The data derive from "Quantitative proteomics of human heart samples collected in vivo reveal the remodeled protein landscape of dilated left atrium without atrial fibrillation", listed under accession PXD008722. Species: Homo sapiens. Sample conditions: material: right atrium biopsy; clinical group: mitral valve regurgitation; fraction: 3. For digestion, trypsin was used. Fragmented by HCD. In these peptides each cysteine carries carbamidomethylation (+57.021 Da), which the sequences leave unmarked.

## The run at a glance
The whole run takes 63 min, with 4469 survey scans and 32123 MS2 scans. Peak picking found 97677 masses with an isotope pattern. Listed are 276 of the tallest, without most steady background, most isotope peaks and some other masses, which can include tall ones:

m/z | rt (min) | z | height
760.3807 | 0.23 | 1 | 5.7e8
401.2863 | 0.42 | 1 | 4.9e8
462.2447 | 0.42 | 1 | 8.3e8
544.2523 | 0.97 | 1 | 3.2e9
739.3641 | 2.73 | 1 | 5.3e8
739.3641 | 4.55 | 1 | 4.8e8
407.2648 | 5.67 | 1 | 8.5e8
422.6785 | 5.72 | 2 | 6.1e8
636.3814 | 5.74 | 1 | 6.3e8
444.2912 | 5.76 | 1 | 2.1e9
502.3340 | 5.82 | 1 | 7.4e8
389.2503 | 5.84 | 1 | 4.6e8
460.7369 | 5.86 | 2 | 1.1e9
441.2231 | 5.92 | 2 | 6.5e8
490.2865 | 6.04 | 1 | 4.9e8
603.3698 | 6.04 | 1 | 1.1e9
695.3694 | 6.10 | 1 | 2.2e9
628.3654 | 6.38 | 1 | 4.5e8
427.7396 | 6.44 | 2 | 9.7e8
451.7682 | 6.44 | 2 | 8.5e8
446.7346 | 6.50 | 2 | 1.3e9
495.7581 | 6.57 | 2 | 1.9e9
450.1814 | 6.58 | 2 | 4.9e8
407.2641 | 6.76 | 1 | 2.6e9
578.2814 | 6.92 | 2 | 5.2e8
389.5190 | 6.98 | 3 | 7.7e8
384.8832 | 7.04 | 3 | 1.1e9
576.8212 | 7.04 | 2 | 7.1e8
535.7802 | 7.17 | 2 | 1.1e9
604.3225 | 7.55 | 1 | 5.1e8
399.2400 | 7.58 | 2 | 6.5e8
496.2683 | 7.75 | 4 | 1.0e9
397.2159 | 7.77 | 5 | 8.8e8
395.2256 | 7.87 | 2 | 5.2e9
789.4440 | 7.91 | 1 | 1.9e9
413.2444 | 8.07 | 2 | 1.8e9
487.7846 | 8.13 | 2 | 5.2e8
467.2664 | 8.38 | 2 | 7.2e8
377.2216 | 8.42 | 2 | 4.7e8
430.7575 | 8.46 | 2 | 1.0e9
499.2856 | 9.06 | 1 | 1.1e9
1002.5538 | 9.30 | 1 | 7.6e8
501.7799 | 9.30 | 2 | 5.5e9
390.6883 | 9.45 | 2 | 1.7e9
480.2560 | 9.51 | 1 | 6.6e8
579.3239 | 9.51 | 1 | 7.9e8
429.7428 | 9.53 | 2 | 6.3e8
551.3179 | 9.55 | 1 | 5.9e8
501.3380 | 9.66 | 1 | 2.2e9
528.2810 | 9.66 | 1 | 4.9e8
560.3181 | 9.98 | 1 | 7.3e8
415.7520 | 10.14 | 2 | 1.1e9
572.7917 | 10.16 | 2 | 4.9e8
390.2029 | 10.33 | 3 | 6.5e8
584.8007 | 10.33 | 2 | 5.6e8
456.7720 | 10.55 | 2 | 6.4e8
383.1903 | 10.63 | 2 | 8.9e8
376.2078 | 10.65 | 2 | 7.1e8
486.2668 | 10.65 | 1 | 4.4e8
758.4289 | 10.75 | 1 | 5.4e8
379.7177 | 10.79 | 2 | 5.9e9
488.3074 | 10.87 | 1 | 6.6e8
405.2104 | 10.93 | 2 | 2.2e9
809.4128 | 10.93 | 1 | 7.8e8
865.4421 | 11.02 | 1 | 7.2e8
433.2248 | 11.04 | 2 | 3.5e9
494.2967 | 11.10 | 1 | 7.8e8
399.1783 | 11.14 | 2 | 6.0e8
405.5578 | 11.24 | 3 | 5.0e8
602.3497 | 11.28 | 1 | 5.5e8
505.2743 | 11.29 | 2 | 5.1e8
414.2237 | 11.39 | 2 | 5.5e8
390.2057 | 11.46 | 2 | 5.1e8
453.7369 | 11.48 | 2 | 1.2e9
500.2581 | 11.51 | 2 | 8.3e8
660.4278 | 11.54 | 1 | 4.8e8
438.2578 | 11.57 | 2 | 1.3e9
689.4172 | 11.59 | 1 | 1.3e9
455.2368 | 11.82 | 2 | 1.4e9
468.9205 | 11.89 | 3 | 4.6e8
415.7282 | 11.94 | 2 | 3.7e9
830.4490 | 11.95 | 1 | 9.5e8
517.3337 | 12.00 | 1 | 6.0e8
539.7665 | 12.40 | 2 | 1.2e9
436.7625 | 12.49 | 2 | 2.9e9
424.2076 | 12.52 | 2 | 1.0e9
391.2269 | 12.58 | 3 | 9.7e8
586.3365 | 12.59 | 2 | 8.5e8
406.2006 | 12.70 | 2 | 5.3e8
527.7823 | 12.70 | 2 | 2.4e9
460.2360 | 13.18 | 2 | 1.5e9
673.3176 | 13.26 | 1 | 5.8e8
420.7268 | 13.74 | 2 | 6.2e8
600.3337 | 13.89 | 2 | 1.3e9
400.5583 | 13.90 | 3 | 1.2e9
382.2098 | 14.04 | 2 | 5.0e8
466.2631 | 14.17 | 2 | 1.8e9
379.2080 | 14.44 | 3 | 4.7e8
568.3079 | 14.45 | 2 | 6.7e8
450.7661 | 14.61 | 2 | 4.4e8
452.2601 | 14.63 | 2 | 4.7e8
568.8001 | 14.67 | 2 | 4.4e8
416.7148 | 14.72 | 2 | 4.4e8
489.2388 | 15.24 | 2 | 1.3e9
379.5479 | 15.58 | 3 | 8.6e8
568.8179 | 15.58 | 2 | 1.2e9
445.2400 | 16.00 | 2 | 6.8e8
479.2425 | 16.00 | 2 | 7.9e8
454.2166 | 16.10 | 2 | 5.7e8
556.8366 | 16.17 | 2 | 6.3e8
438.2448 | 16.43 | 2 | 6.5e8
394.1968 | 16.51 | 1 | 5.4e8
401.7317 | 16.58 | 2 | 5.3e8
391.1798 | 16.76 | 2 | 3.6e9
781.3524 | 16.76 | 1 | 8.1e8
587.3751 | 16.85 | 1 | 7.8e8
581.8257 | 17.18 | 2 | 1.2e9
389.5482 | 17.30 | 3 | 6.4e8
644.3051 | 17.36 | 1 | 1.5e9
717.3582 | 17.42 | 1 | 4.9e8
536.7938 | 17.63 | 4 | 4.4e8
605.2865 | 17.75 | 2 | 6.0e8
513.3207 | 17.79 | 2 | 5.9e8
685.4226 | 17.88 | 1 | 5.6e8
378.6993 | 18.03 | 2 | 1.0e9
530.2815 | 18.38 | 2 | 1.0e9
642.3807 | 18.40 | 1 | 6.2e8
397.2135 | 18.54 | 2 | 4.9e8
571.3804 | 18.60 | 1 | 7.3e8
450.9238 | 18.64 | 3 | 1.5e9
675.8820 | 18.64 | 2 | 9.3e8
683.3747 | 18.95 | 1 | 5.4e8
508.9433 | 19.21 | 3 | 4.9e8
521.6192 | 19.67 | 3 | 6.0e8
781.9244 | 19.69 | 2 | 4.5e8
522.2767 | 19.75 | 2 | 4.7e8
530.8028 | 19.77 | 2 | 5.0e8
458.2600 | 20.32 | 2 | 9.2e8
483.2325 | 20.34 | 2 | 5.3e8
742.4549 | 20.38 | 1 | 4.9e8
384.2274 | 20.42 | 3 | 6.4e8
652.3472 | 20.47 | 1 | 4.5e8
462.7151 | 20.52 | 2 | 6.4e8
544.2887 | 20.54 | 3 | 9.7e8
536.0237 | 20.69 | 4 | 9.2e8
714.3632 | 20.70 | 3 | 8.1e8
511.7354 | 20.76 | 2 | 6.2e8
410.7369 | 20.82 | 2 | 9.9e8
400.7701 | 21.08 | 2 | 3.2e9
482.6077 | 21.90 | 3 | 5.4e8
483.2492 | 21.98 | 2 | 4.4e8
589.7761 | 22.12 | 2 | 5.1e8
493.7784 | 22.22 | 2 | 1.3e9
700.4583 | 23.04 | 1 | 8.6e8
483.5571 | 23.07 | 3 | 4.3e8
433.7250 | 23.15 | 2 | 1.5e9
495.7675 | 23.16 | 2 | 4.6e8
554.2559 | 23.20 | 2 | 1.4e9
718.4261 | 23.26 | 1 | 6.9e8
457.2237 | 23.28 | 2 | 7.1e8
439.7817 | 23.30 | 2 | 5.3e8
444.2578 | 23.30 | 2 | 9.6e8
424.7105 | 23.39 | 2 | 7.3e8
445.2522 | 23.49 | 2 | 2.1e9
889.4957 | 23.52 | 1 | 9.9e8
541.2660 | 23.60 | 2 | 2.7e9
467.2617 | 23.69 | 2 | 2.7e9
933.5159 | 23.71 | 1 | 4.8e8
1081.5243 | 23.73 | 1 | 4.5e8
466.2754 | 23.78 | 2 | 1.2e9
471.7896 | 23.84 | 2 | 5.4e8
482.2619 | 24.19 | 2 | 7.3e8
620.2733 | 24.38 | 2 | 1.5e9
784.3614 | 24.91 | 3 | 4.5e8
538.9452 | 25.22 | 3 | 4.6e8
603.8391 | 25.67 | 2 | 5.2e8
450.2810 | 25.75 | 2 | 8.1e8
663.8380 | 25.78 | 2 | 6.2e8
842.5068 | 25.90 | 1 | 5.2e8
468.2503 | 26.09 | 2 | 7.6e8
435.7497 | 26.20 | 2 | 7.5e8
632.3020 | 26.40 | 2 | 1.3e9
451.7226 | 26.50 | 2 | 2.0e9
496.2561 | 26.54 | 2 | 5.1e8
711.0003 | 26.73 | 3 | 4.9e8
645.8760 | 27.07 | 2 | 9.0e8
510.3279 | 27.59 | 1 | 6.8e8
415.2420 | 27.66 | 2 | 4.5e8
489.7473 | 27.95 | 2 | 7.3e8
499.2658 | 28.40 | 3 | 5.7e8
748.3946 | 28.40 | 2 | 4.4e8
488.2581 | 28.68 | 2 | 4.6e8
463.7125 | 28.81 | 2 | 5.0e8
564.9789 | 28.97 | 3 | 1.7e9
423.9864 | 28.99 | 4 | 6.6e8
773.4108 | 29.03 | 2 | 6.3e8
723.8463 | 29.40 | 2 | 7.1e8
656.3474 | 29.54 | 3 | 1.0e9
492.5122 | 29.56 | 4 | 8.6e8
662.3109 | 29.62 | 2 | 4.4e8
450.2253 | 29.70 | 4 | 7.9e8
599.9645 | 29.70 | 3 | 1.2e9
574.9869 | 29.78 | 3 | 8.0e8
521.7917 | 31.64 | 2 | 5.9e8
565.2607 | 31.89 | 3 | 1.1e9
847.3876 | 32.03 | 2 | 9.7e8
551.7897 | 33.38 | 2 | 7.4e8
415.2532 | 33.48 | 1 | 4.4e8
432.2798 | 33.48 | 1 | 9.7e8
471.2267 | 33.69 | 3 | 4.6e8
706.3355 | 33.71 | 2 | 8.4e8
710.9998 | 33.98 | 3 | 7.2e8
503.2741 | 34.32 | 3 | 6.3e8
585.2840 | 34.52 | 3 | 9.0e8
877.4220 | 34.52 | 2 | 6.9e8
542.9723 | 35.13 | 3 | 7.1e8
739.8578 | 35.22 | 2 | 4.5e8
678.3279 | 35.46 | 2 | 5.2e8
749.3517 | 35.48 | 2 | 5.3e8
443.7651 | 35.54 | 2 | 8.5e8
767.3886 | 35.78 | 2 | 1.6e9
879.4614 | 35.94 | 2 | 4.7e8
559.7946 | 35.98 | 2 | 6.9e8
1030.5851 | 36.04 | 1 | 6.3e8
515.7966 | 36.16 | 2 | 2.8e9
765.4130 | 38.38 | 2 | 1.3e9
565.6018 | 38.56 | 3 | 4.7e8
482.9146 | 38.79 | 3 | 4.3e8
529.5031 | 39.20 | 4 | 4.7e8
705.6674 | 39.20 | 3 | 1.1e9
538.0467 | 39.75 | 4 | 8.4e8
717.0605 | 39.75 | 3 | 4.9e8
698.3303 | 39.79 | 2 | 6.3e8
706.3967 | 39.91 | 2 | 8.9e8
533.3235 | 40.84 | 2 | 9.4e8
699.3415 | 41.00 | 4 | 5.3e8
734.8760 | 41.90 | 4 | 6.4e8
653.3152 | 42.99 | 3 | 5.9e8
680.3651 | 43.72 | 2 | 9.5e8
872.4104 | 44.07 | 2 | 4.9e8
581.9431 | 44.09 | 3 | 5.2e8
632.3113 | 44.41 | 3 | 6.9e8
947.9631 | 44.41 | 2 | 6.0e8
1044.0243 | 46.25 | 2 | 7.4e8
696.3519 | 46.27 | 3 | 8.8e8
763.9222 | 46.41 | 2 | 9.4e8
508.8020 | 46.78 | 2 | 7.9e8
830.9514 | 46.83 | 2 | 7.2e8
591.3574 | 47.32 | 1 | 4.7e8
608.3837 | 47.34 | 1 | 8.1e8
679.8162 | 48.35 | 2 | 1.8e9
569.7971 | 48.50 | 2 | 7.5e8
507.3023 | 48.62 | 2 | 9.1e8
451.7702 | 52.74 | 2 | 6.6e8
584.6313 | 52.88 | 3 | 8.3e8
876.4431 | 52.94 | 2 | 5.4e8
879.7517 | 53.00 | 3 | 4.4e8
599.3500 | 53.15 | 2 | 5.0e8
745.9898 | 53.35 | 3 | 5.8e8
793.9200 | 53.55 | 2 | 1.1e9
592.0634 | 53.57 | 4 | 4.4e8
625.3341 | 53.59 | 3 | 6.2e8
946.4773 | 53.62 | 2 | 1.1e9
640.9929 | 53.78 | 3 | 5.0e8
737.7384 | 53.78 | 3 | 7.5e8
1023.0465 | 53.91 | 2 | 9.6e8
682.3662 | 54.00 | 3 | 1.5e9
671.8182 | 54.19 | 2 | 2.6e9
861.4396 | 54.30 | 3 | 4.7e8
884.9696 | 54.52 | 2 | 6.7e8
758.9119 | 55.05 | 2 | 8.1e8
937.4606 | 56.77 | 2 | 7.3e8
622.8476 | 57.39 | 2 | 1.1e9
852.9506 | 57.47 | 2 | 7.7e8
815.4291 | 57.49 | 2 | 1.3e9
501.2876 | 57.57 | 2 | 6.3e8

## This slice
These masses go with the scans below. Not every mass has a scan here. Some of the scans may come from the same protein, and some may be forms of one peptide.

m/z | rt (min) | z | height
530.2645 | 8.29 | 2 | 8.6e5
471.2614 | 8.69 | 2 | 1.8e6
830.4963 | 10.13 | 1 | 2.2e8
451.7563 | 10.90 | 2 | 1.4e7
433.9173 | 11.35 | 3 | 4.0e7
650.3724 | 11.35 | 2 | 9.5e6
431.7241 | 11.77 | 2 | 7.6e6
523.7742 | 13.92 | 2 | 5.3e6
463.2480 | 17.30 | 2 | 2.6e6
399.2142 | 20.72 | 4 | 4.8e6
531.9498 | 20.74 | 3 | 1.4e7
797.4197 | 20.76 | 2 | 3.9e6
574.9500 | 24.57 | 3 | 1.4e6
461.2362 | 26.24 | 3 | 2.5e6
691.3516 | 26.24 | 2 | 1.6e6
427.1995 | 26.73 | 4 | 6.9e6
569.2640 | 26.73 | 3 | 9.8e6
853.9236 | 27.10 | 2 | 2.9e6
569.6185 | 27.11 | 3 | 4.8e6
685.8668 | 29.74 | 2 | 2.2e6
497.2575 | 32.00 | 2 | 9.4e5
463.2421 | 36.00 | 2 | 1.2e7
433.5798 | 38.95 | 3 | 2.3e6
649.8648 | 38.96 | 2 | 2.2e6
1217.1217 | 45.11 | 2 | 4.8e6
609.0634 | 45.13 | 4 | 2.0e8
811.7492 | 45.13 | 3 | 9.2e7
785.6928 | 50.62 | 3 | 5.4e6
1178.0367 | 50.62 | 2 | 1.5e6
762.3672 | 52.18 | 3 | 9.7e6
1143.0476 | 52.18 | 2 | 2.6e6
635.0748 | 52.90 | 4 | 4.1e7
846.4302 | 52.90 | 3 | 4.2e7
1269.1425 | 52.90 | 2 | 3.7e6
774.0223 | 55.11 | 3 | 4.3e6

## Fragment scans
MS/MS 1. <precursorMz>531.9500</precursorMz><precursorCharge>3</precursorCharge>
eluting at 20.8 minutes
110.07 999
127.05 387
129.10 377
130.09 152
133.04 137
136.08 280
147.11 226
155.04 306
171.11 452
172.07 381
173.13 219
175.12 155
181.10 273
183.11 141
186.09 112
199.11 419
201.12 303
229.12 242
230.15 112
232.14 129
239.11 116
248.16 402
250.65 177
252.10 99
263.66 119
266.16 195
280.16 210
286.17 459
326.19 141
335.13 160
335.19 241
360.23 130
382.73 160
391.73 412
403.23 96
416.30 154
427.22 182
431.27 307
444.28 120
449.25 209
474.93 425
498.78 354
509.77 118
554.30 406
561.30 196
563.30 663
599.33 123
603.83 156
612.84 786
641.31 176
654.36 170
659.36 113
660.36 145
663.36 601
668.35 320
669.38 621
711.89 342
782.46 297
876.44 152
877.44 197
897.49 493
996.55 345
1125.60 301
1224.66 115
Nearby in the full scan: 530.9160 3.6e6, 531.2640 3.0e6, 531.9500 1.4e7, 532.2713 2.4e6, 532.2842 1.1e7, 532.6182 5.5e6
Annotated peaks: y1 (175.12), y2 (232.14), y3 (360.23), y4 (431.27), y6 (669.38), y6++ (335.19), y7 (782.46), y7++ (391.73), y8 (897.49), y8++ (449.25), y9 (996.55), y9++ (498.78), y10 (1125.60), y10++ (563.30), y11 (1224.66), y11++ (612.84), y12++ (663.36), y13++ (711.89), y13+++ (474.93), b2 (172.07), y6-H2O++ (326.19), y7-H2O++ (382.73), y10-H2O++ (554.30), y11-H2O++ (603.83), y12-H2O++ (654.36), b2-NH3 (155.04), b3-NH3 (252.10), internal-PT-CO (171.11), internal-TV-CO (173.13), internal-PT-H2O (181.10), internal-TV-H2O (183.11), internal-PT (199.11), internal-TV (201.12), internal-VE (229.12), internal-HT (239.11), internal-PTVE (427.22), internal-PTVEVD (641.31), H immonium (110.07)
Top hit: GNPTVEVDLHTAKGR
ID confidence: confident, 99%

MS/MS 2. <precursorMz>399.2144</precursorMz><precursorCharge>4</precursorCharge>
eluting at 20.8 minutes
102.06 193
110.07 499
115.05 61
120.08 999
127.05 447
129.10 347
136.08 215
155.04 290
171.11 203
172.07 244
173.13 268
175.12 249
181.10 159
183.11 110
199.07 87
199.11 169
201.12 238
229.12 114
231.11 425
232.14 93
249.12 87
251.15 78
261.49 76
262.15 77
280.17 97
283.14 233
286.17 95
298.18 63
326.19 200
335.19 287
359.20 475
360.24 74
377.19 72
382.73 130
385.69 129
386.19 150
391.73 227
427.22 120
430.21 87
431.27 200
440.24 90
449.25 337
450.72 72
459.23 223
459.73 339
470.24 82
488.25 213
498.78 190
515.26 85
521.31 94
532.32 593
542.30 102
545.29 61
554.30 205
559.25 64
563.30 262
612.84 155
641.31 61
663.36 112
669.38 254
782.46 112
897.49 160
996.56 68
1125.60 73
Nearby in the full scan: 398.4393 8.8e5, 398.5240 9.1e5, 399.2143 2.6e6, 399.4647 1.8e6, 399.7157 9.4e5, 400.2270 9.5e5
The same neutral mass as scan 1, at another charge and at about the same time. Recurring here: that scan's y8, y8++, y9, y9++, y10, y10++, y11++ and y12++.
Annotated peaks: y1 (175.12), y2 (232.14), y3 (360.24), y4 (431.27), y5 (532.32), y6 (669.38), y6++ (335.19), y7 (782.46), y7++ (391.73), y7+++ (261.49), y8 (897.49), y8++ (449.25), y9 (996.56), y9++ (498.78), y10 (1125.60), y10++ (563.30), y11++ (612.84), y12++ (663.36), b2 (172.07), y6-H2O++ (326.19), y7-H2O++ (382.73), y8-H2O++ (440.24), y10-H2O++ (554.30), b2-NH3 (155.04), internal-PT-CO (171.11), internal-TV-CO (173.13), internal-PT-H2O (181.10), internal-TV-H2O (183.11), internal-PT (199.11), internal-TV (201.12), internal-VE (229.12), internal-LH (251.15), internal-PTV-H2O (280.17), internal-PTV (298.18), internal-PTVE (427.22), internal-PTVEVD (641.31), E immonium (102.06), H immonium (110.07)
Top hit: GNPTVEVDLHTAKGR
ID confidence: confident, 99%

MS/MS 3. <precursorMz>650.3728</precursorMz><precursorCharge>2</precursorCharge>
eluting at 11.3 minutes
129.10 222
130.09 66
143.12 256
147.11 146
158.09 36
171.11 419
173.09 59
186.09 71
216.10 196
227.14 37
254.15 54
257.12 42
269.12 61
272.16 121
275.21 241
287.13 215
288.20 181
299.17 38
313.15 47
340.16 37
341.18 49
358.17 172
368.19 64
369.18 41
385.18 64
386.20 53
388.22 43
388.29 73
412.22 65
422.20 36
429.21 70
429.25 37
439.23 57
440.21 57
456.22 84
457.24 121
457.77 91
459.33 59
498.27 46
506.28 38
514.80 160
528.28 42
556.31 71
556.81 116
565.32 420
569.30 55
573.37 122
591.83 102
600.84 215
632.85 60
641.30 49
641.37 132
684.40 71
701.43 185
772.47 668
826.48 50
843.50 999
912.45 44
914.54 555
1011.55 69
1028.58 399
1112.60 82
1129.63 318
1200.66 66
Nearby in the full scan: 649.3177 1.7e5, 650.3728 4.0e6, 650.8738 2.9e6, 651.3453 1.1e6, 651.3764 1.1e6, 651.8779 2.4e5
Annotated peaks: y1 (147.11), y2 (275.21), y3 (388.29), y4 (459.33), y5 (573.37), y6 (701.43), y7 (772.47), y8 (843.50), y9 (914.54), y9++ (457.77), y10 (1028.58), y10++ (514.80), y11 (1129.63), y11++ (565.32), y12 (1200.66), y12++ (600.84), b2 (171.11), b3 (272.16), b4 (386.20), b5 (457.24), b6 (528.28), b10 (912.45), y1-H2O (129.10), y1-NH3 (130.09), y6-NH3 (684.40), y8-NH3 (826.48), y10-NH3 (1011.55), y10-NH3++ (506.28), y11-NH3 (1112.60), y11-H2O++ (556.31), y11-NH3++ (556.81), y12-H2O++ (591.83), b3-H2O (254.15), b4-H2O (368.19), b4-NH3 (369.18), b5-H2O (439.23), b5-NH3 (440.21), a2 (143.12), a5 (429.25), prec-H2O++ (641.37), internal-NA-CO (158.09), internal-AT (173.09), internal-NA (186.09), internal-TN (216.10), internal-NAA (257.12), internal-ATN-H2O (269.12), internal-ATN (287.13), internal-NAI (299.17), internal-ATNA (358.17), internal-AAQN (385.18)
Top hit: VATNAAAQNAIKK
ID confidence: confident, 99%

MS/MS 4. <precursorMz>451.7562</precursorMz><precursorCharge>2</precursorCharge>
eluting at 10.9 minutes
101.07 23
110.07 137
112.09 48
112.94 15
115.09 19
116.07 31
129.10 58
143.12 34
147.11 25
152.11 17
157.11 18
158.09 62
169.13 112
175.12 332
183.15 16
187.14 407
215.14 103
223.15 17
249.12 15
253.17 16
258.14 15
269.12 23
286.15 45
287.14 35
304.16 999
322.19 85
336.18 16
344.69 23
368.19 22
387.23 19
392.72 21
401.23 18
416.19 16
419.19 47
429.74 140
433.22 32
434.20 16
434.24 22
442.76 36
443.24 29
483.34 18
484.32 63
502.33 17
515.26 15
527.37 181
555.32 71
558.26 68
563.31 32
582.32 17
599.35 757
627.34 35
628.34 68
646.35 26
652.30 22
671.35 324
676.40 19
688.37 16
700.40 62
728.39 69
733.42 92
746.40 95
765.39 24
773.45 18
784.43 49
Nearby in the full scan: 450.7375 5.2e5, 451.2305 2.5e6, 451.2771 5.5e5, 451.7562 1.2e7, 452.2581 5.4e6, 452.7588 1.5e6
Annotated peaks: y1 (175.12), y2 (304.16), y3 (419.19), y5 (688.37), y5++ (344.69), y6++ (401.23), b2 (215.14), b4 (484.32), b5 (599.35), b6 (728.39), y1-H2O (157.11), y1-NH3 (158.09), y2-H2O (286.15), y2-NH3 (287.14), y4-NH3 (558.26), y5-NH3 (671.35), y5-NH3++ (336.18), y6-NH3 (784.43), y6-NH3++ (392.72), b5-NH3 (582.32), a2 (187.14), a6 (700.40), prec-NH3++ (443.24), R-NH3 immonium (112.09)
Top hit: TLLRDER
ID confidence: confident, 98%

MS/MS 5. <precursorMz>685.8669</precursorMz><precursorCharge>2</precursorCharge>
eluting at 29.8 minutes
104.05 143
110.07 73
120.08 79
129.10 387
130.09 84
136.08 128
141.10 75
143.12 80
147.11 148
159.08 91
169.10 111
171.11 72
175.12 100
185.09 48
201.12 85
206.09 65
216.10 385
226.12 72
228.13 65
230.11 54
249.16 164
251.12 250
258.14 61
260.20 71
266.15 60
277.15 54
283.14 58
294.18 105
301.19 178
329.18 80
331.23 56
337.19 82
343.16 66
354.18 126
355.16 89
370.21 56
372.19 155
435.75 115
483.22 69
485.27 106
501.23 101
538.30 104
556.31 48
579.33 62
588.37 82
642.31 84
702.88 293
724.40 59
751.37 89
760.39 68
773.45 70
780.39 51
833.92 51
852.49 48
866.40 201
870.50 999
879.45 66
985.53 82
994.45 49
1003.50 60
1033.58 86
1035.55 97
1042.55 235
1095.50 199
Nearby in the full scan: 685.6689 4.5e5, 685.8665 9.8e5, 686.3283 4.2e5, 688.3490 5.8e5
Annotated peaks: y1 (147.11), y2 (260.20), y3 (331.23), y6 (588.37), y8 (773.45), y9 (870.50), y9++ (435.75), y10 (985.53), y11 (1042.55), b2 (159.08), b3 (216.10), b4 (329.18), b6 (501.23), y1-H2O (129.10), y1-NH3 (130.09), y9-H2O (852.49), b6-H2O (483.22), a4 (301.19), internal-GGL (228.13), internal-GTV (258.14), internal-PGQ (283.14), internal-GLGD (343.16)
Top hit: TGGLGDPGQGTVALK
ID confidence: confident, 99%

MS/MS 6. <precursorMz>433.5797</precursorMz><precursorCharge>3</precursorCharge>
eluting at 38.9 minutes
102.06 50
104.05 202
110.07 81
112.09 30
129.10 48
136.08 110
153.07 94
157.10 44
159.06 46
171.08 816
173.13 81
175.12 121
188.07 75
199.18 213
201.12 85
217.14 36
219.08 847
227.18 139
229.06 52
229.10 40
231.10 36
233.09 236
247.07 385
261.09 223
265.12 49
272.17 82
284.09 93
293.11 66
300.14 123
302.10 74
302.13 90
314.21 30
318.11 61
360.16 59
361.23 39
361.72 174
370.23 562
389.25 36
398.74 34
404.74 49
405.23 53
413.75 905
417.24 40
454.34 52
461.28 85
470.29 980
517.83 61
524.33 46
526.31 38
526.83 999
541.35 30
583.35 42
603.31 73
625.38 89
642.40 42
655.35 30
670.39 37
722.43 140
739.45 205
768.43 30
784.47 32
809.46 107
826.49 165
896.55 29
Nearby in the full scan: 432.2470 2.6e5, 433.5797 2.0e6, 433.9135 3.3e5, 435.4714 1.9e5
Annotated peaks: y1 (175.12), y2 (272.17), y4 (541.35), y5 (642.40), y6 (739.45), y6++ (370.23), y7 (826.49), y7++ (413.75), y8++ (470.29), y9++ (526.83), b2 (247.07), b3 (360.16), y4-NH3 (524.33), y5-NH3 (625.38), y6-NH3 (722.43), y6-H2O++ (361.23), y6-NH3++ (361.72), y7-NH3 (809.46), y7-H2O++ (404.74), y7-NH3++ (405.23), y8-H2O++ (461.28), y9-H2O++ (517.83), b2-H2O (229.06), a2 (219.08), internal-LS-CO (173.13), internal-LL-CO (199.18), internal-LS (201.12), internal-LL (227.18), internal-LLS (314.21), M immonium (104.05), R-NH3 immonium (112.09)
Top hit: DMLLSPTLRPR
ID confidence: confident, 99%

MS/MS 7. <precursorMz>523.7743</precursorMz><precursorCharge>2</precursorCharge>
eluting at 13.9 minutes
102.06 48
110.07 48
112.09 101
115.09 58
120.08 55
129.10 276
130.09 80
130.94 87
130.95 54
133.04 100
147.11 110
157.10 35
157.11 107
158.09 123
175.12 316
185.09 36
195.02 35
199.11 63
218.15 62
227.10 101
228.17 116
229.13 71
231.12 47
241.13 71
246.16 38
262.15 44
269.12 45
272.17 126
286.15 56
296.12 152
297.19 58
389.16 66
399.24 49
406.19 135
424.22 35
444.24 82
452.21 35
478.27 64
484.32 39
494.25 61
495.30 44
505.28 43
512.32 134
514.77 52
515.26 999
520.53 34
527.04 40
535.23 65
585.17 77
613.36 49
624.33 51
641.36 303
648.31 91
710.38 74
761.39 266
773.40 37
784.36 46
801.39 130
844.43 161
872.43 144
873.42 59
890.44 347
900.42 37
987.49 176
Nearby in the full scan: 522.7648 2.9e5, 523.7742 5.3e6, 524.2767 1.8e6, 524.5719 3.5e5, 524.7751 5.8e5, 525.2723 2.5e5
Annotated peaks: y1 (175.12), y2 (246.16), y3 (406.19), y4 (535.23), y5 (648.31), y6 (761.39), y7 (890.44), b2 (286.15), b3 (399.24), b4 (512.32), b5 (641.36), b6 (801.39), b7 (872.43), y1-H2O (157.11), y1-NH3 (158.09), y2-NH3 (229.13), y3-NH3 (389.16), y7-NH3 (873.42), b2-NH3 (269.12), b4-NH3 (495.30), b5-NH3 (624.33), b6-NH3 (784.36), a4 (484.32), a5 (613.36), a6 (773.40), a7 (844.43), prec-H2O++ (514.77), prec-NH3++ (515.26), E immonium (102.06), R-NH3 immonium (112.09), C(cam) immonium (133.04)
Top hit: RELIECAR
ID confidence: confident, 99%

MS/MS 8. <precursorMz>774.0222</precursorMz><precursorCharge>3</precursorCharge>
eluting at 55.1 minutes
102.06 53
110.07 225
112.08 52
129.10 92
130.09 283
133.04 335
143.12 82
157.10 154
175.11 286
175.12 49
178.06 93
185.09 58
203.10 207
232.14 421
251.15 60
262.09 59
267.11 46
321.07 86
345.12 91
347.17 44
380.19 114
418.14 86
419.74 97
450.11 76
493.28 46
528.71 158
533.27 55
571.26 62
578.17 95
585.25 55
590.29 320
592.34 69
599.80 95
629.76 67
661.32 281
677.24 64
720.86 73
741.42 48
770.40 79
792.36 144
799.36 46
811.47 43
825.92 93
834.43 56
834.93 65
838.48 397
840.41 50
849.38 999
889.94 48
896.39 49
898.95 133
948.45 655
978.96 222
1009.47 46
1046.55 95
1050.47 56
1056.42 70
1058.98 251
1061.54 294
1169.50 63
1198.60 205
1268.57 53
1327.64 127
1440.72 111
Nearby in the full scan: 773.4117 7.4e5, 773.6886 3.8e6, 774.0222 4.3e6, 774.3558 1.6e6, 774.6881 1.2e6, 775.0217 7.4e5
Annotated peaks: y1 (175.12), y2 (232.14), y3 (347.17), y5 (533.27), y6 (590.29), y7 (661.32), y8 (792.36), y9 (849.38), y10 (948.45), y11 (1061.54), y12 (1198.60), y12++ (599.80), y13 (1327.64), y14 (1440.72), y14++ (720.86), y15++ (770.40), y16++ (834.43), y17++ (898.95), y18++ (978.96), y19++ (1058.98), b2 (203.10), b10++ (629.76), y16-NH3++ (825.92), y17-H2O++ (889.94), y19-NH3++ (1050.47), b2-H2O (185.09), b3-H2O (345.12), a2 (175.11), internal-VG-CO (129.10), internal-VG (157.10), internal-HL (251.15), internal-TC (262.09), internal-EH (267.11), internal-CC (321.07), internal-LEH (380.19), internal-CEQ (418.14), internal-CCE (450.11), internal-LEHL (493.28), internal-CCEQ (578.17), E immonium (102.06), H immonium (110.07), C(cam) immonium (133.04), y16++ isotope (834.93)
Top hit: TTCCEQVLEHLVGMAGSVDGR via the M+1 peak
ID confidence: confident, 99%

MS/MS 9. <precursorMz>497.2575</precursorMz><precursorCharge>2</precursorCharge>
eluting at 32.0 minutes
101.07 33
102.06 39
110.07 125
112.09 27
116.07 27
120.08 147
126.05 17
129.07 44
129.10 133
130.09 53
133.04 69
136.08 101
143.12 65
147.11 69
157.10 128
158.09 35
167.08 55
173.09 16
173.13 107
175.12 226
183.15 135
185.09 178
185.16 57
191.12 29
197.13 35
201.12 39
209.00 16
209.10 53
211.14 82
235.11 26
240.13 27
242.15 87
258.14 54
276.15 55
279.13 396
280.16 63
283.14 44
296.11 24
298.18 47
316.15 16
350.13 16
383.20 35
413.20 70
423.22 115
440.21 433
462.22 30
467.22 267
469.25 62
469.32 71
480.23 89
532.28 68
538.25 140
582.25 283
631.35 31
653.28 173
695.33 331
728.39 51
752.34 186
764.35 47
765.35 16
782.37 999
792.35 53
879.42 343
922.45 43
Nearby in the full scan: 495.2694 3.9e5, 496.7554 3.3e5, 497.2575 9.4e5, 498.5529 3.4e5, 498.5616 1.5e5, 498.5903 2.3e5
Annotated peaks: y1 (175.12), y3 (467.22), y4 (582.25), y5 (695.33), y6 (782.37), y7 (879.42), y7++ (440.21), b2 (211.14), b3 (298.18), y1-NH3 (158.09), y6-H2O (764.35), y6-NH3 (765.35), b3-H2O (280.16), a2 (183.15), internal-PS-CO (157.10), internal-PS-H2O (167.08), internal-SL-CO (173.13), internal-PS (185.09), internal-SL (201.12), internal-SLD (316.15), internal-PSLD (413.20), E immonium (102.06), R-NH3 immonium (112.09), Y immonium (136.08)
Top hit: LPSLDYER via the M+1 peak
ID confidence: confident, 99%

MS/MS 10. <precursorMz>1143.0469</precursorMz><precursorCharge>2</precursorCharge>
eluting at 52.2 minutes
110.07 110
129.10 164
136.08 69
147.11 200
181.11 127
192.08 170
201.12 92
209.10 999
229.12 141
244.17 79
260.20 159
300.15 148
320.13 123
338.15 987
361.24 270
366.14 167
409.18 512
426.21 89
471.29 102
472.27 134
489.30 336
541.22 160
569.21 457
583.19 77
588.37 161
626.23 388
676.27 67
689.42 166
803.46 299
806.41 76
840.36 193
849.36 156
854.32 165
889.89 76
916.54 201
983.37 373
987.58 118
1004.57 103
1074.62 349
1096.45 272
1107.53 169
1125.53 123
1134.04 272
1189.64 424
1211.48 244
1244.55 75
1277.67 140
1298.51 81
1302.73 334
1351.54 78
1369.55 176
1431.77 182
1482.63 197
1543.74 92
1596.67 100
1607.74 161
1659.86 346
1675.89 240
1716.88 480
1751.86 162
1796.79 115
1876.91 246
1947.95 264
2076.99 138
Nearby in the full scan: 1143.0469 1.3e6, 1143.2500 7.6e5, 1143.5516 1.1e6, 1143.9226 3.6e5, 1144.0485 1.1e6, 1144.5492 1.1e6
Annotated peaks: y1 (147.11), y2 (260.20), y3 (361.24), y4 (489.30), y5 (588.37), y6 (689.42), y7 (803.46), y8 (916.54), y9 (987.58), y10 (1074.62), y11 (1189.64), y12 (1302.73), y13 (1431.77), y15 (1659.86), y16 (1716.88), y17 (1876.91), y18 (1947.95), y19 (2076.99), y20++ (1107.53), b2 (209.10), b3 (338.15), b4 (409.18), b5 (569.21), b6 (626.23), b8 (854.32), b9 (983.37), b10 (1096.45), b11 (1211.48), b12 (1298.51), b13 (1369.55), b14 (1482.63), b15 (1596.67), b16++ (849.36), b17 (1796.79), y1-H2O (129.10), y4-H2O (471.29), y4-NH3 (472.27), b3-H2O (320.13), b13-H2O (1351.54), b13-H2O++ (676.27), b16-H2O++ (840.36), b17-H2O++ (889.89), a2 (181.11), a5 (541.22), prec-H2O++ (1134.04), internal-TV (201.12), internal-ID (229.12), H immonium (110.07)
Top hit: AHEACGPMEIDSALNTVQTLK
ID confidence: confident, 99%

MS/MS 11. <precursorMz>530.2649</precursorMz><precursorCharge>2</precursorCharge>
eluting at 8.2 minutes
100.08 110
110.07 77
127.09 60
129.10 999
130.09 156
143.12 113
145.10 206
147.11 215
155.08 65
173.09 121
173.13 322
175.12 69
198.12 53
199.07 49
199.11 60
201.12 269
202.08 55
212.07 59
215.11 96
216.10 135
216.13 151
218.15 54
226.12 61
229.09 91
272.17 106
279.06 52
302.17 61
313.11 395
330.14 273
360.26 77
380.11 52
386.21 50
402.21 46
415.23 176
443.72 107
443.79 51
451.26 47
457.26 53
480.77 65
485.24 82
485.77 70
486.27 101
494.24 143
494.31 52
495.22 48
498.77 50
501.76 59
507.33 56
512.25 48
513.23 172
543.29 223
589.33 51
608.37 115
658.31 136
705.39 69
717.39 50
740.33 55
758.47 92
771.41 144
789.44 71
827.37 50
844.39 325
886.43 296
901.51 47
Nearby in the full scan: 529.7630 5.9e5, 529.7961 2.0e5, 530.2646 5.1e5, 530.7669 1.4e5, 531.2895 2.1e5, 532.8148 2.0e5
Annotated peaks: y1 (147.11), y4 (486.27), y5 (543.29), y6 (658.31), y7 (844.39), b2 (216.13), b3 (402.21), y1-H2O (129.10), y1-NH3 (130.09), y7-NH3 (827.37), b2-H2O (198.12), b2-NH3 (199.11)
Top hit: SKWDGPQNK
ID confidence: confident, 99%

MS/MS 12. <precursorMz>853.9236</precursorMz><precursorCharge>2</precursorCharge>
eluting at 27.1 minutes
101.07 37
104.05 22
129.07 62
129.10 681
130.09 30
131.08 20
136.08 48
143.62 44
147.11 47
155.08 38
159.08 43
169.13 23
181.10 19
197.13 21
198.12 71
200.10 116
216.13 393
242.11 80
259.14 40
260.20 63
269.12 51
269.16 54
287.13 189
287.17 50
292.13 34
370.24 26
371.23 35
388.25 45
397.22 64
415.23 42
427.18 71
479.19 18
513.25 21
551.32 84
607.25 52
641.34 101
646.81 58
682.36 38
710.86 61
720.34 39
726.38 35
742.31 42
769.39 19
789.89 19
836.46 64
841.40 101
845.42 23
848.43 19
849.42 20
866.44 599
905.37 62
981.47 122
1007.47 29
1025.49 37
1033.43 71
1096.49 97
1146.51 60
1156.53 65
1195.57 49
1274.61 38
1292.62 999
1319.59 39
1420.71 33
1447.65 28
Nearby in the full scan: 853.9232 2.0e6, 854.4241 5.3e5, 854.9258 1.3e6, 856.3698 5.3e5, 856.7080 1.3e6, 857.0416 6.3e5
Annotated peaks: y1 (147.11), y2 (260.20), y3 (388.25), y4 (551.32), y5 (682.36), y6 (769.39), y7 (866.44), y8 (981.47), y9 (1096.49), y10 (1195.57), y11 (1292.62), y11++ (646.81), y12 (1420.71), y12++ (710.86), y14++ (789.89), b2 (129.07), b3 (200.10), b4 (287.13), b5 (415.23), b8 (726.38), b9 (841.40), b11 (1025.49), b11++ (513.25), b12 (1156.53), b13 (1319.59), b14 (1447.65), y1-H2O (129.10), y1-NH3 (130.09), y3-H2O (370.24), y3-NH3 (371.23), y7-H2O (848.43), y7-NH3 (849.42), y11-H2O (1274.61), b4-H2O (269.12), b5-H2O (397.22), b11-H2O (1007.47), a2 (101.07), a4 (259.14), internal-AS-CO (131.08), internal-AS (159.08), internal-PV-CO (169.13), internal-PV (197.13), internal-SK-H2O (198.12), internal-SK (216.13), internal-ASK-H2O (269.16), internal-ASK (287.17), internal-YQ (292.13), internal-PVDD (427.18), internal-PSMY (479.19), internal-PSMYQ (607.25), internal-PSMYQL (720.34), M immonium (104.05), Y immonium (136.08)
Top hit: GAASKPVDDPSMYQLK
ID confidence: confident, 99%

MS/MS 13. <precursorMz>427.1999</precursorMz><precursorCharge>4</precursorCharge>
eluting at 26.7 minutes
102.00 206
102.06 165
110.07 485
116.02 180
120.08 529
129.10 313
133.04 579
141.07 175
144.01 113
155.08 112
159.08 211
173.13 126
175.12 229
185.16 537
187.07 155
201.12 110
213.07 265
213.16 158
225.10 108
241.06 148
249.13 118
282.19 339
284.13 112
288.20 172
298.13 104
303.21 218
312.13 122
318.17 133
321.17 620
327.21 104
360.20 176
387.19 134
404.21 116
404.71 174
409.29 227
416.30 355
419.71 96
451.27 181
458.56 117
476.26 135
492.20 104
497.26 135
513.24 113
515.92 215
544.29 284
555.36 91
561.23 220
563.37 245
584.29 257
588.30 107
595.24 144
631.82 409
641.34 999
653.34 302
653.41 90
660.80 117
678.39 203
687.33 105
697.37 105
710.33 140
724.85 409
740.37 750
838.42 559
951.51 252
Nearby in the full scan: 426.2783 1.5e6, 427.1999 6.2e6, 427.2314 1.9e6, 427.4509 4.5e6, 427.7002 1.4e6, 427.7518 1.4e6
Annotated peaks: y2 (303.21), y3 (416.30), y4 (563.37), y4++ (282.19), y5 (678.39), y6 (838.42), y6++ (419.71), y7 (951.51), y7++ (476.26), y9++ (588.30), y10++ (631.82), y12++ (724.85), y13+++ (515.92), y13++++ (387.19), y1-H2O (129.10), y11-H2O++ (687.33), a1 (133.04), internal-SSH (312.13), internal-PGESSH (595.24), E immonium (102.06), H immonium (110.07), F immonium (120.08)
Top hit: CPGESSHICDFIRK
ID confidence: confident, 99%

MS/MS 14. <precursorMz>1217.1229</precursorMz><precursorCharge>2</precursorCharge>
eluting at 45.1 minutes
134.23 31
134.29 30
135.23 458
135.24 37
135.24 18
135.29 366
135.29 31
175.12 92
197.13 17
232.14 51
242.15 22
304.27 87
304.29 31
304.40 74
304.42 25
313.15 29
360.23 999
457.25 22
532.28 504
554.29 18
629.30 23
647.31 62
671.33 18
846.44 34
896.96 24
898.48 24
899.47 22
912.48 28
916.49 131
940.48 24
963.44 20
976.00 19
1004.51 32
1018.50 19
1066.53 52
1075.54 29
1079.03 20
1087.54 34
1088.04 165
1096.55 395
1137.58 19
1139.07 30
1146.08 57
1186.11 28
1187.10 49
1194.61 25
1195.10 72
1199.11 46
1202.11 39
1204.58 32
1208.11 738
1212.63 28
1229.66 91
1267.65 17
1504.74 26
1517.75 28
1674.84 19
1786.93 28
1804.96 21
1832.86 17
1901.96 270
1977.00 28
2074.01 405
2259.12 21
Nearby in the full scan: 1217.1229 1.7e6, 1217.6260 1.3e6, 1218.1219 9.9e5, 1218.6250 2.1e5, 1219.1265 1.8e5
Annotated peaks: y1 (175.12), y2 (232.14), y3 (360.23), y5 (532.28), y6 (647.31), y8 (916.49), y11 (1229.66), y15++ (846.44), y16++ (896.96), y17++ (940.48), y18++ (976.00), y19++ (1004.51), y21++ (1096.55), y22++ (1146.08), b3 (242.15), b7 (554.29), b11 (912.48), b12 (1075.54), b13 (1204.58), b16 (1517.75), b18 (1786.93), b19 (1901.96), b21 (2074.01), b23 (2259.12), y4-H2O (457.25), y6-H2O (629.30), y8-H2O (898.48), y8-NH3 (899.47), y11-NH3 (1212.63), y12-NH3++ (671.33), y13-NH3 (1504.74), y15-NH3 (1674.84), y21-H2O++ (1087.54), y21-NH3++ (1088.04), y22-NH3++ (1137.58), prec-H2O++ (1208.11), internal-VP (197.13), internal-PSGA (313.15)
Top hit: AAVPSGASTGIYEALELRDGDKGR
ID confidence: confident, 99%

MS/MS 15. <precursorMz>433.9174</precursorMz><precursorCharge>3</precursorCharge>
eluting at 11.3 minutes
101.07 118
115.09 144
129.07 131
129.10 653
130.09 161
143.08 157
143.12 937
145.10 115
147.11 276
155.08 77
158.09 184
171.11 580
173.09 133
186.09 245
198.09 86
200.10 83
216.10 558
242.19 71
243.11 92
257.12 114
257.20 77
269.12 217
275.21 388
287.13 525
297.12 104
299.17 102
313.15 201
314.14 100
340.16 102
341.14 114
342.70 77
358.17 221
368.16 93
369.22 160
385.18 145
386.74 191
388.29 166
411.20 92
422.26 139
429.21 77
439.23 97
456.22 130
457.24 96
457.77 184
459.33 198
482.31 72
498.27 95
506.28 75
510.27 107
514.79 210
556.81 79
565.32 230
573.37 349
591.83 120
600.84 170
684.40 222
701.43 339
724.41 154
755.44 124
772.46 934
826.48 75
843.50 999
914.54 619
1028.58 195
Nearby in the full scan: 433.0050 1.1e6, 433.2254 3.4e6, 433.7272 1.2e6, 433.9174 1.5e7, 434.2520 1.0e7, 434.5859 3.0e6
Same neutral mass as scan 3, at another charge and at about the same time. The peaks in common include that scan's y7, y8, y9, y9++, y10, y10++, y11++ and y12++.
Annotated peaks: y1 (147.11), y2 (275.21), y3 (388.29), y4 (459.33), y5 (573.37), y6 (701.43), y7 (772.46), y7++ (386.74), y8 (843.50), y8++ (422.26), y9 (914.54), y9++ (457.77), y10 (1028.58), y10++ (514.79), y11++ (565.32), y12++ (600.84), b2 (171.11), b5 (457.24), y1-H2O (129.10), y1-NH3 (130.09), y2-H2O (257.20), y6-NH3 (684.40), y6-NH3++ (342.70), y7-NH3 (755.44), y8-NH3 (826.48), y10-NH3++ (506.28), y11-NH3++ (556.81), y12-H2O++ (591.83), b5-H2O (439.23), b6-H2O (510.27), a2 (143.12), internal-AA-CO (115.09), internal-AA (143.08), internal-AT-CO (145.10), internal-AT-H2O (155.08), internal-NA-CO (158.09), internal-AT (173.09), internal-NA (186.09), internal-TN-H2O (198.09), internal-AQ (200.10), internal-TN (216.10), internal-IK (242.19), internal-QN (243.11), internal-NAA (257.12), internal-ATN-H2O (269.12), internal-ATN (287.13), internal-NAI (299.17), internal-AQN (314.14), internal-ATNA (358.17), internal-AAQN (385.18), Q immonium (101.07)
Top hit: VATNAAAQNAIKK
ID confidence: confident, 99%

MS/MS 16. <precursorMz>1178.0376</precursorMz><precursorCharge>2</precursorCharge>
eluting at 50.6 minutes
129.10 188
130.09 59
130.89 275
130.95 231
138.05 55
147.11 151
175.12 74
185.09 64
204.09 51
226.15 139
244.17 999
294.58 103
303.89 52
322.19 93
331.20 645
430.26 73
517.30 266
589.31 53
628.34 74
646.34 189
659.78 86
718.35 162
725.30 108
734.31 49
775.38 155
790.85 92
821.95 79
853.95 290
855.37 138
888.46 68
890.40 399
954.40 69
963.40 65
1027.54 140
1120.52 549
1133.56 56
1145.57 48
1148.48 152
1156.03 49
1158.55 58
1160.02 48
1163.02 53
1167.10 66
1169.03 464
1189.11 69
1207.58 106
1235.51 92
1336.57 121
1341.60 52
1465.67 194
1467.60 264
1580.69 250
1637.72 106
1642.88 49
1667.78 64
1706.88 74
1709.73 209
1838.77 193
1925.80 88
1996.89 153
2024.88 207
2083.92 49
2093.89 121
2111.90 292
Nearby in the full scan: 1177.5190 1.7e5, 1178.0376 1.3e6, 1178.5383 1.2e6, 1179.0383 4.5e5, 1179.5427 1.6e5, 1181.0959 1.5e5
Annotated peaks: y1 (147.11), y2 (244.17), y3 (331.20), y4 (430.26), y5 (517.30), y6 (646.34), y8 (888.46), y11 (1207.58), y13 (1465.67), y15 (1637.72), y19 (2083.92), y20++ (1120.52), b5 (589.31), b6 (718.35), b7 (775.38), b8 (890.40), b10 (1148.48), b11 (1235.51), b12 (1336.57), b13 (1467.60), b13++ (734.31), b14 (1580.69), b14++ (790.85), b15 (1709.73), b15++ (855.37), b16 (1838.77), b17 (1925.80), b17++ (963.40), b18 (2024.88), b19 (2111.90), y1-H2O (129.10), y1-NH3 (130.09), y2-H2O (226.15), b12-H2O++ (659.78), b13-H2O++ (725.30), b17-H2O++ (954.40), b19-H2O (2093.89), a18 (1996.89), prec-H2O++ (1169.03), internal-SP (185.09)
Top hit: DRFGLEGDEESTMLEESVSPK
ID confidence: confident, 99%

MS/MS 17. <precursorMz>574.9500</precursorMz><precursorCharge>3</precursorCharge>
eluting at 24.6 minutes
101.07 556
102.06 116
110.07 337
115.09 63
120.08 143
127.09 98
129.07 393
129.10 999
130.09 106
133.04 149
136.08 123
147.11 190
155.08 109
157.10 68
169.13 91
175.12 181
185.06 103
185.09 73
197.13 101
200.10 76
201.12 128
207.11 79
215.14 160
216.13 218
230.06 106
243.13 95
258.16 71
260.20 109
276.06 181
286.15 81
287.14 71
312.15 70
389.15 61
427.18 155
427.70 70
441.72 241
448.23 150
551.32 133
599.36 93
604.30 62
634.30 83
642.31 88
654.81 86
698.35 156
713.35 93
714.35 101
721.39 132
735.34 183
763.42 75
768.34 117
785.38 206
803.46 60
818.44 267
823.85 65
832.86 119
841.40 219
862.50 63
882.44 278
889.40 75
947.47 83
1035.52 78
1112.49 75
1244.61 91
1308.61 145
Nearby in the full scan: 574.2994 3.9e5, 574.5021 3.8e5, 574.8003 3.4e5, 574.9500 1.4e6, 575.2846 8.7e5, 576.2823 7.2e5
Against scan 12, the neutral mass is about 16.00 Da heavier. Recurring here: that scan's b2, b3, b4, b9, y1, y2 and y4. Shifted by that mass: scan 12's y5 to 698.35, y6 to 785.38, y7 to 882.44, y9 to 1112.49, y11 to 1308.61.
Annotated peaks: y1 (147.11), y2 (260.20), y4 (551.32), y5 (698.35), y6 (785.38), y7 (882.44), y7++ (441.72), y9 (1112.49), y11 (1308.61), y11++ (654.81), b2 (129.07), b3 (200.10), b4 (287.14), b9 (841.40), y1-H2O (129.10), y1-NH3 (130.09), y6-CH4SO (721.39), y7-CH4SO (818.44), y11-CH4SO (1244.61), a2 (101.07), internal-PVD (312.15), internal-PVDD (427.18), Y immonium (136.08)
Top hit: GAASKPVDDPSM[+15.9949]YQLK
ID confidence: confident, 99%

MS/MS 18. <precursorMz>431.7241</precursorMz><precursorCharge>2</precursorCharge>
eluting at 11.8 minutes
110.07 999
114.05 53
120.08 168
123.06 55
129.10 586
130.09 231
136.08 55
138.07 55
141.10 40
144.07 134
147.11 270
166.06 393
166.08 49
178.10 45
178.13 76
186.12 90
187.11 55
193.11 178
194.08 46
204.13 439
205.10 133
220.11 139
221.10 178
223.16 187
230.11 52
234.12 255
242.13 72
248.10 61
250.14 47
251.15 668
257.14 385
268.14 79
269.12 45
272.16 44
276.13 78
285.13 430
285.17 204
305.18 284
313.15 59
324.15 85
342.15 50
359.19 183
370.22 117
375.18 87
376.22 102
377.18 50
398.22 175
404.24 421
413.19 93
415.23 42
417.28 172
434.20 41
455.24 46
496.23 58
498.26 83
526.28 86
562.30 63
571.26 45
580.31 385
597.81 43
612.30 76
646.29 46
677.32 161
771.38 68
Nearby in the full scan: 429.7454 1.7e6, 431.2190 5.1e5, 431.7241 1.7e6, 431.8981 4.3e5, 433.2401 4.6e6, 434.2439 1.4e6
Annotated peaks: y1 (147.11), y6 (677.32), b2 (186.12), b5 (415.23), y1-H2O (129.10), y1-NH3 (130.09)
Top hit: KGTAGDWK
ID confidence: probable, 85%

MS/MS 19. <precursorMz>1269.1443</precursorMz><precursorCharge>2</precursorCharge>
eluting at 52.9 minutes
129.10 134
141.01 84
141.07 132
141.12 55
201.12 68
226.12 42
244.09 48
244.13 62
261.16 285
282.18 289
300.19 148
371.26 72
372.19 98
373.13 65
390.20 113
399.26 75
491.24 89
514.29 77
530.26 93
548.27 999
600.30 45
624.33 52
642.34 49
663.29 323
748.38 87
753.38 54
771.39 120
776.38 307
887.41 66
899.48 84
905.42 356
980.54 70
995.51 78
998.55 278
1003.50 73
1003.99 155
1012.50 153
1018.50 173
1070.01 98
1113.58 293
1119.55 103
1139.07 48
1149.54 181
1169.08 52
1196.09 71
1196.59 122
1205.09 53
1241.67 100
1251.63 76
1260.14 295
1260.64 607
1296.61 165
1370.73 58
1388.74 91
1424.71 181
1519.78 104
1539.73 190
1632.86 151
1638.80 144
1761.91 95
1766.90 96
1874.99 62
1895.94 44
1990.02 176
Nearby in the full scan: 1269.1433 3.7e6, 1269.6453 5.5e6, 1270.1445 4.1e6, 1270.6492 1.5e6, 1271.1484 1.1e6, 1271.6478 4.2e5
Annotated peaks: y2 (261.16), y3 (390.20), y4 (491.24), y5 (548.27), y6 (663.29), y7 (776.38), y8 (905.42), y9 (1018.50), y10 (1149.54), y11 (1296.61), y12 (1424.71), y13 (1539.73), y14 (1638.80), y15 (1766.90), y16 (1895.94), y17++ (1012.50), y18++ (1070.01), y19++ (1119.55), y20++ (1169.08), b2 (201.12), b3 (300.19), b4 (399.26), b5 (514.29), b6 (642.34), b7 (771.39), b8 (899.48), b9 (998.55), b10 (1113.58), b11 (1241.67), b12 (1388.74), b13 (1519.78), b14 (1632.86), b15 (1761.91), b16 (1874.99), b17 (1990.02), b17++ (995.51), b20++ (1139.07), b21++ (1196.09), y1-H2O (129.10), y2-NH3 (244.13), y3-H2O (372.19), y5-H2O (530.26), y8-H2O (887.41), y17-H2O++ (1003.50), y17-NH3++ (1003.99), b3-H2O (282.18), b6-H2O (624.33), b7-H2O (753.38), b9-H2O (980.54), b12-H2O (1370.73), a4 (371.26), prec-H2O++ (1260.14), prec-NH3++ (1260.64), internal-DQ (244.09), internal-DQE (373.13), b21++ isotope (1196.59)
Top hit: LSVVDQEKVDKFMIELDGTENK
ID confidence: confident, 99%

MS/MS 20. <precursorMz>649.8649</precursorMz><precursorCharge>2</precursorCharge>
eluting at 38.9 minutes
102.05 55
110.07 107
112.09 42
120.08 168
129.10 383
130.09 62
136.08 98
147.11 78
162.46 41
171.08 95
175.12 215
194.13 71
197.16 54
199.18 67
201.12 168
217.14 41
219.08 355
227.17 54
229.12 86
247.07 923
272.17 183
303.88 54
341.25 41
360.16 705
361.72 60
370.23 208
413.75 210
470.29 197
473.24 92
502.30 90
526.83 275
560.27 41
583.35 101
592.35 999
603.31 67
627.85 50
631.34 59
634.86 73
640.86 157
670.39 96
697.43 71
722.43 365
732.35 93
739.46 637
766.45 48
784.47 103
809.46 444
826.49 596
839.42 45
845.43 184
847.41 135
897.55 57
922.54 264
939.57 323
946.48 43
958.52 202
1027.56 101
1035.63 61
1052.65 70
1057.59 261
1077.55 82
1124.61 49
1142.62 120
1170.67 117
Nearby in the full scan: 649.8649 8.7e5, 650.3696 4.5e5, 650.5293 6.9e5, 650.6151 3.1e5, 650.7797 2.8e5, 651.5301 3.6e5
The same neutral mass as scan 6, in a different charge state and at about the same time. Recurring here: scan 6's y1, y2, y6, y6++, y7, y7++, y8++ and y9++.
Annotated peaks: y1 (175.12), y2 (272.17), y6 (739.46), y6++ (370.23), y7 (826.49), y7++ (413.75), y8 (939.57), y8++ (470.29), y9 (1052.65), y9++ (526.83), y10++ (592.35), b2 (247.07), b3 (360.16), b4 (473.24), b5 (560.27), b9 (1027.56), b10 (1124.61), y6-NH3 (722.43), y6-NH3++ (361.72), y7-NH3 (809.46), y8-NH3 (922.54), y9-NH3 (1035.63), y10-H2O++ (583.35), a2 (219.08), prec-H2O++ (640.86), internal-LL-CO (199.18), internal-LS (201.12), internal-LL (227.17), R-NH3 immonium (112.09)
Top hit: DMLLSPTLRPR
ID confidence: confident, 99%

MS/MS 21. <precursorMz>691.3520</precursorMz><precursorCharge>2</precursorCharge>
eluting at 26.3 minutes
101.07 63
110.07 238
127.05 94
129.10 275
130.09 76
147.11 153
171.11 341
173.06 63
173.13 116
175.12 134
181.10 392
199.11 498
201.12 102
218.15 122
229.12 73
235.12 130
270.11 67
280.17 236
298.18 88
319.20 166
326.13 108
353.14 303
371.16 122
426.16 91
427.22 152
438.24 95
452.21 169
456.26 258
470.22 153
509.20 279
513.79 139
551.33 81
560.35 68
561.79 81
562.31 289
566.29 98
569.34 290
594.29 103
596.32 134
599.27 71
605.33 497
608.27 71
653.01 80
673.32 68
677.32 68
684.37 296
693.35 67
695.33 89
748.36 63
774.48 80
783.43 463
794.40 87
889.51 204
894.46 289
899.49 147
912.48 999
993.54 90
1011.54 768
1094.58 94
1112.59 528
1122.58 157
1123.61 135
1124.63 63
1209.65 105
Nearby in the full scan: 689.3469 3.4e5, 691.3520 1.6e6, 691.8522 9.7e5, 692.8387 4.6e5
Annotated peaks: y1 (147.11), y2 (218.15), y3 (319.20), y4 (456.26), y5 (569.34), y6 (684.37), y7 (783.43), y8 (912.48), y9 (1011.54), y10 (1112.59), y11 (1209.65), y11++ (605.33), b2 (173.06), b3 (270.11), b4 (371.16), b5 (470.22), b6 (599.27), y1-H2O (129.10), y1-NH3 (130.09), y2-NH3 (201.12), y4-H2O (438.24), y5-H2O (551.33), y8-H2O (894.46), y9-H2O (993.54), y10-H2O (1094.58), y11-H2O++ (596.32), b4-H2O (353.14), b5-H2O (452.21), internal-PT-CO (171.11), internal-PT-H2O (181.10), internal-PT (199.11), internal-VE (229.12), internal-PTV-H2O (280.17), internal-PTV (298.18), internal-PTVE (427.22), H immonium (110.07)
Top hit: GN[+0.9840]PTVEVDLHTAK
ID confidence: probable, 95%

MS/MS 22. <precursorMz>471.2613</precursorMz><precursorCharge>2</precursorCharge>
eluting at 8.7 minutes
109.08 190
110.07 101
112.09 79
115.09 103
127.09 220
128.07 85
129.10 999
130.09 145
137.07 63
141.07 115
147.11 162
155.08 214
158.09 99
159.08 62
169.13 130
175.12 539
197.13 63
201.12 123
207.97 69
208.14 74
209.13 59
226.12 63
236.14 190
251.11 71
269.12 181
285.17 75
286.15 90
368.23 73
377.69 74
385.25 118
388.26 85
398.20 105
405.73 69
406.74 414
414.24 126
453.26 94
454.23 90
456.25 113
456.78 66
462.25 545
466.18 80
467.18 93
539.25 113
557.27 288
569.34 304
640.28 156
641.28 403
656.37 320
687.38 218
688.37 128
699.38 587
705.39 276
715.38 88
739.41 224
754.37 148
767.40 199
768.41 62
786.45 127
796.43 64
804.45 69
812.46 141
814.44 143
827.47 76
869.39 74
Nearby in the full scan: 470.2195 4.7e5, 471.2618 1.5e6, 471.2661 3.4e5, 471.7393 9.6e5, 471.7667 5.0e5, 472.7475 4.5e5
Annotated peaks: y1 (175.12), y3 (385.25), y5 (569.34), y5++ (285.17), y6 (656.37), y7++ (406.74), b2 (286.15), b5 (557.27), b7 (767.40), y1-NH3 (158.09), y3-NH3 (368.23), b2-NH3 (269.12), b5-H2O (539.25), a7 (739.41), prec-H2O++ (462.25), R-NH3 immonium (112.09)
Top hit: ERSPSPLR
ID confidence: confident, 98%

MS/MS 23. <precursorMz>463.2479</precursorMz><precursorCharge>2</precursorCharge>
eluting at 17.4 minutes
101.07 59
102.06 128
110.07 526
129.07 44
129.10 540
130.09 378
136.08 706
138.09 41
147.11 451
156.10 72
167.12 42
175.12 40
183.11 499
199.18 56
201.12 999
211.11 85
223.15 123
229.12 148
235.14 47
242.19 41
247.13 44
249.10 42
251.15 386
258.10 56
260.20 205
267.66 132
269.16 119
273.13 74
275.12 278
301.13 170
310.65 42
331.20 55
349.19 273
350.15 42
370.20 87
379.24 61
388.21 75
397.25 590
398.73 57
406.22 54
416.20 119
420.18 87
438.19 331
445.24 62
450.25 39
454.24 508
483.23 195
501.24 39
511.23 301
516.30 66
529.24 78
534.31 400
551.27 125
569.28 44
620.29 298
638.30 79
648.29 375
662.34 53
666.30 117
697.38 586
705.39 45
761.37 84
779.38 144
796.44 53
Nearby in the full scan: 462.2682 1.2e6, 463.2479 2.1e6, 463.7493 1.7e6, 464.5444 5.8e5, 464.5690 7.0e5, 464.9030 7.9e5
Annotated peaks: y1 (147.11), y2 (260.20), y3 (397.25), y4 (534.31), y4++ (267.66), y5 (697.38), y5++ (349.19), y6 (796.44), y6++ (398.73), b2 (229.12), b4 (529.24), b5 (666.30), b6 (779.38), y1-H2O (129.10), y1-NH3 (130.09), y2-H2O (242.19), y3-H2O (379.24), y4-H2O (516.30), b2-H2O (211.11), b4-H2O (511.23), b5-H2O (648.29), b6-H2O (761.37), a1 (102.06), a2 (201.12), a4 (501.24), a5 (638.30), prec-H2O++ (454.24), internal-HL-CO (223.15), internal-HH-CO (247.13), internal-HL (251.15), internal-YH-CO (273.13), internal-HH (275.12), internal-YH (301.13), internal-HHL (388.21), internal-YHH (438.19), internal-YHHL (551.27), H immonium (110.07), Y immonium (136.08)
Top hit: EVYHHLK
ID confidence: confident, 99%

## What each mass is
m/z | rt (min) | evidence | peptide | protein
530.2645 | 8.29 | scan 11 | SKWDGPQNK | MYO18B
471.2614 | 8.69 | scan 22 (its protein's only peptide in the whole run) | ERSPSPLR | CARHSP1 (rests on one peptide)
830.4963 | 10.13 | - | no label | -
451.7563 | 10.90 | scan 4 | TLLRDER | TLN2 (or a close relative)
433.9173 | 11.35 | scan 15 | VATNAAAQNAIKK | TLN2
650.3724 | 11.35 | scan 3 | VATNAAAQNAIKK | TLN2
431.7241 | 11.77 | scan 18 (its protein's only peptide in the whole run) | KGTAGDWK | SULT1B1 (rests on one peptide)
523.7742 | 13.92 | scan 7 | RELIECAR | TLN2
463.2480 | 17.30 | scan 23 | EVYHHLK | ENO3
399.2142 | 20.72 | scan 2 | GNPTVEVDLHTAKGR | ENO3
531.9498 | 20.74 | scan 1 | GNPTVEVDLHTAKGR | ENO3
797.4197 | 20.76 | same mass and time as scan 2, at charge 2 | GNPTVEVDLHTAKGR | ENO3
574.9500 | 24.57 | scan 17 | GAASKPVDDPSM[+15.9949]YQLK | TLN2
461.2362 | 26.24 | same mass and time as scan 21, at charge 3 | GN[+0.9840]PTVEVDLHTAK | ENO3
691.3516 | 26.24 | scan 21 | GN[+0.9840]PTVEVDLHTAK | ENO3
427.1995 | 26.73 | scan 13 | CPGESSHICDFIRK | PPT1
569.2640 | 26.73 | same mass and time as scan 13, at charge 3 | CPGESSHICDFIRK | PPT1
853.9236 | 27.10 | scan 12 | GAASKPVDDPSMYQLK | TLN2
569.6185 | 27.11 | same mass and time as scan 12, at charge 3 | GAASKPVDDPSMYQLK | TLN2
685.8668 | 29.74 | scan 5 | TGGLGDPGQGTVALK | MYO18B
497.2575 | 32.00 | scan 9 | LPSLDYER via the M+1 peak | MYO18B
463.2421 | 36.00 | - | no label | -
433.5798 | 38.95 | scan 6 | DMLLSPTLRPR | MYO18B
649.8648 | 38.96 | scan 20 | DMLLSPTLRPR | MYO18B
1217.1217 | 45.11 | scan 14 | AAVPSGASTGIYEALELRDGDKGR | ENO3
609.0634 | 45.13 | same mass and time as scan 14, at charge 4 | AAVPSGASTGIYEALELRDGDKGR | ENO3
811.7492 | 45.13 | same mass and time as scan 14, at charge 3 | AAVPSGASTGIYEALELRDGDKGR | ENO3
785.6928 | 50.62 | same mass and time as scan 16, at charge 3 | DRFGLEGDEESTMLEESVSPK | TLN2
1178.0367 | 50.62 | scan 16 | DRFGLEGDEESTMLEESVSPK | TLN2
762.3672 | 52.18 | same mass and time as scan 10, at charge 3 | AHEACGPMEIDSALNTVQTLK | TLN2
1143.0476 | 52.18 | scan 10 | AHEACGPMEIDSALNTVQTLK | TLN2
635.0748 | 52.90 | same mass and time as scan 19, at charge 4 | LSVVDQEKVDKFMIELDGTENK | ENO3
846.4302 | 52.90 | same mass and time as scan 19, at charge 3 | LSVVDQEKVDKFMIELDGTENK | ENO3
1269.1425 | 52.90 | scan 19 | LSVVDQEKVDKFMIELDGTENK | ENO3
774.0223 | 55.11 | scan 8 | TTCCEQVLEHLVGMAGSVDGR via the M+1 peak | MYO18B

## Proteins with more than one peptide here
- Scans 1, 2, 14, 19, 21 and 23: 5 peptides of Beta-enolase (ENO3, P13929). These scans cover residues 16-30, 33-56, 82-103 and 187-193 of its 434 residues.
- Scans 3, 4, 7, 10, 12, 15, 16 and 17: 6 peptides of Talin-2 (TLN2, Q9Y4G6). These scans cover residues 152-158, 410-430, 902-914, 1043-1063, 1949-1956 and 2101-2116 of its 2542 residues. 1 of the peptides could also come from a close relative.
- Scans 5, 6, 8, 9, 11 and 20: 5 peptides of Unconventional myosin-XVIIIb (MYO18B, Q8IUG5). These scans cover residues 218-232, 326-334, 667-687, 2373-2383 and 2428-2435 of its 2567 residues.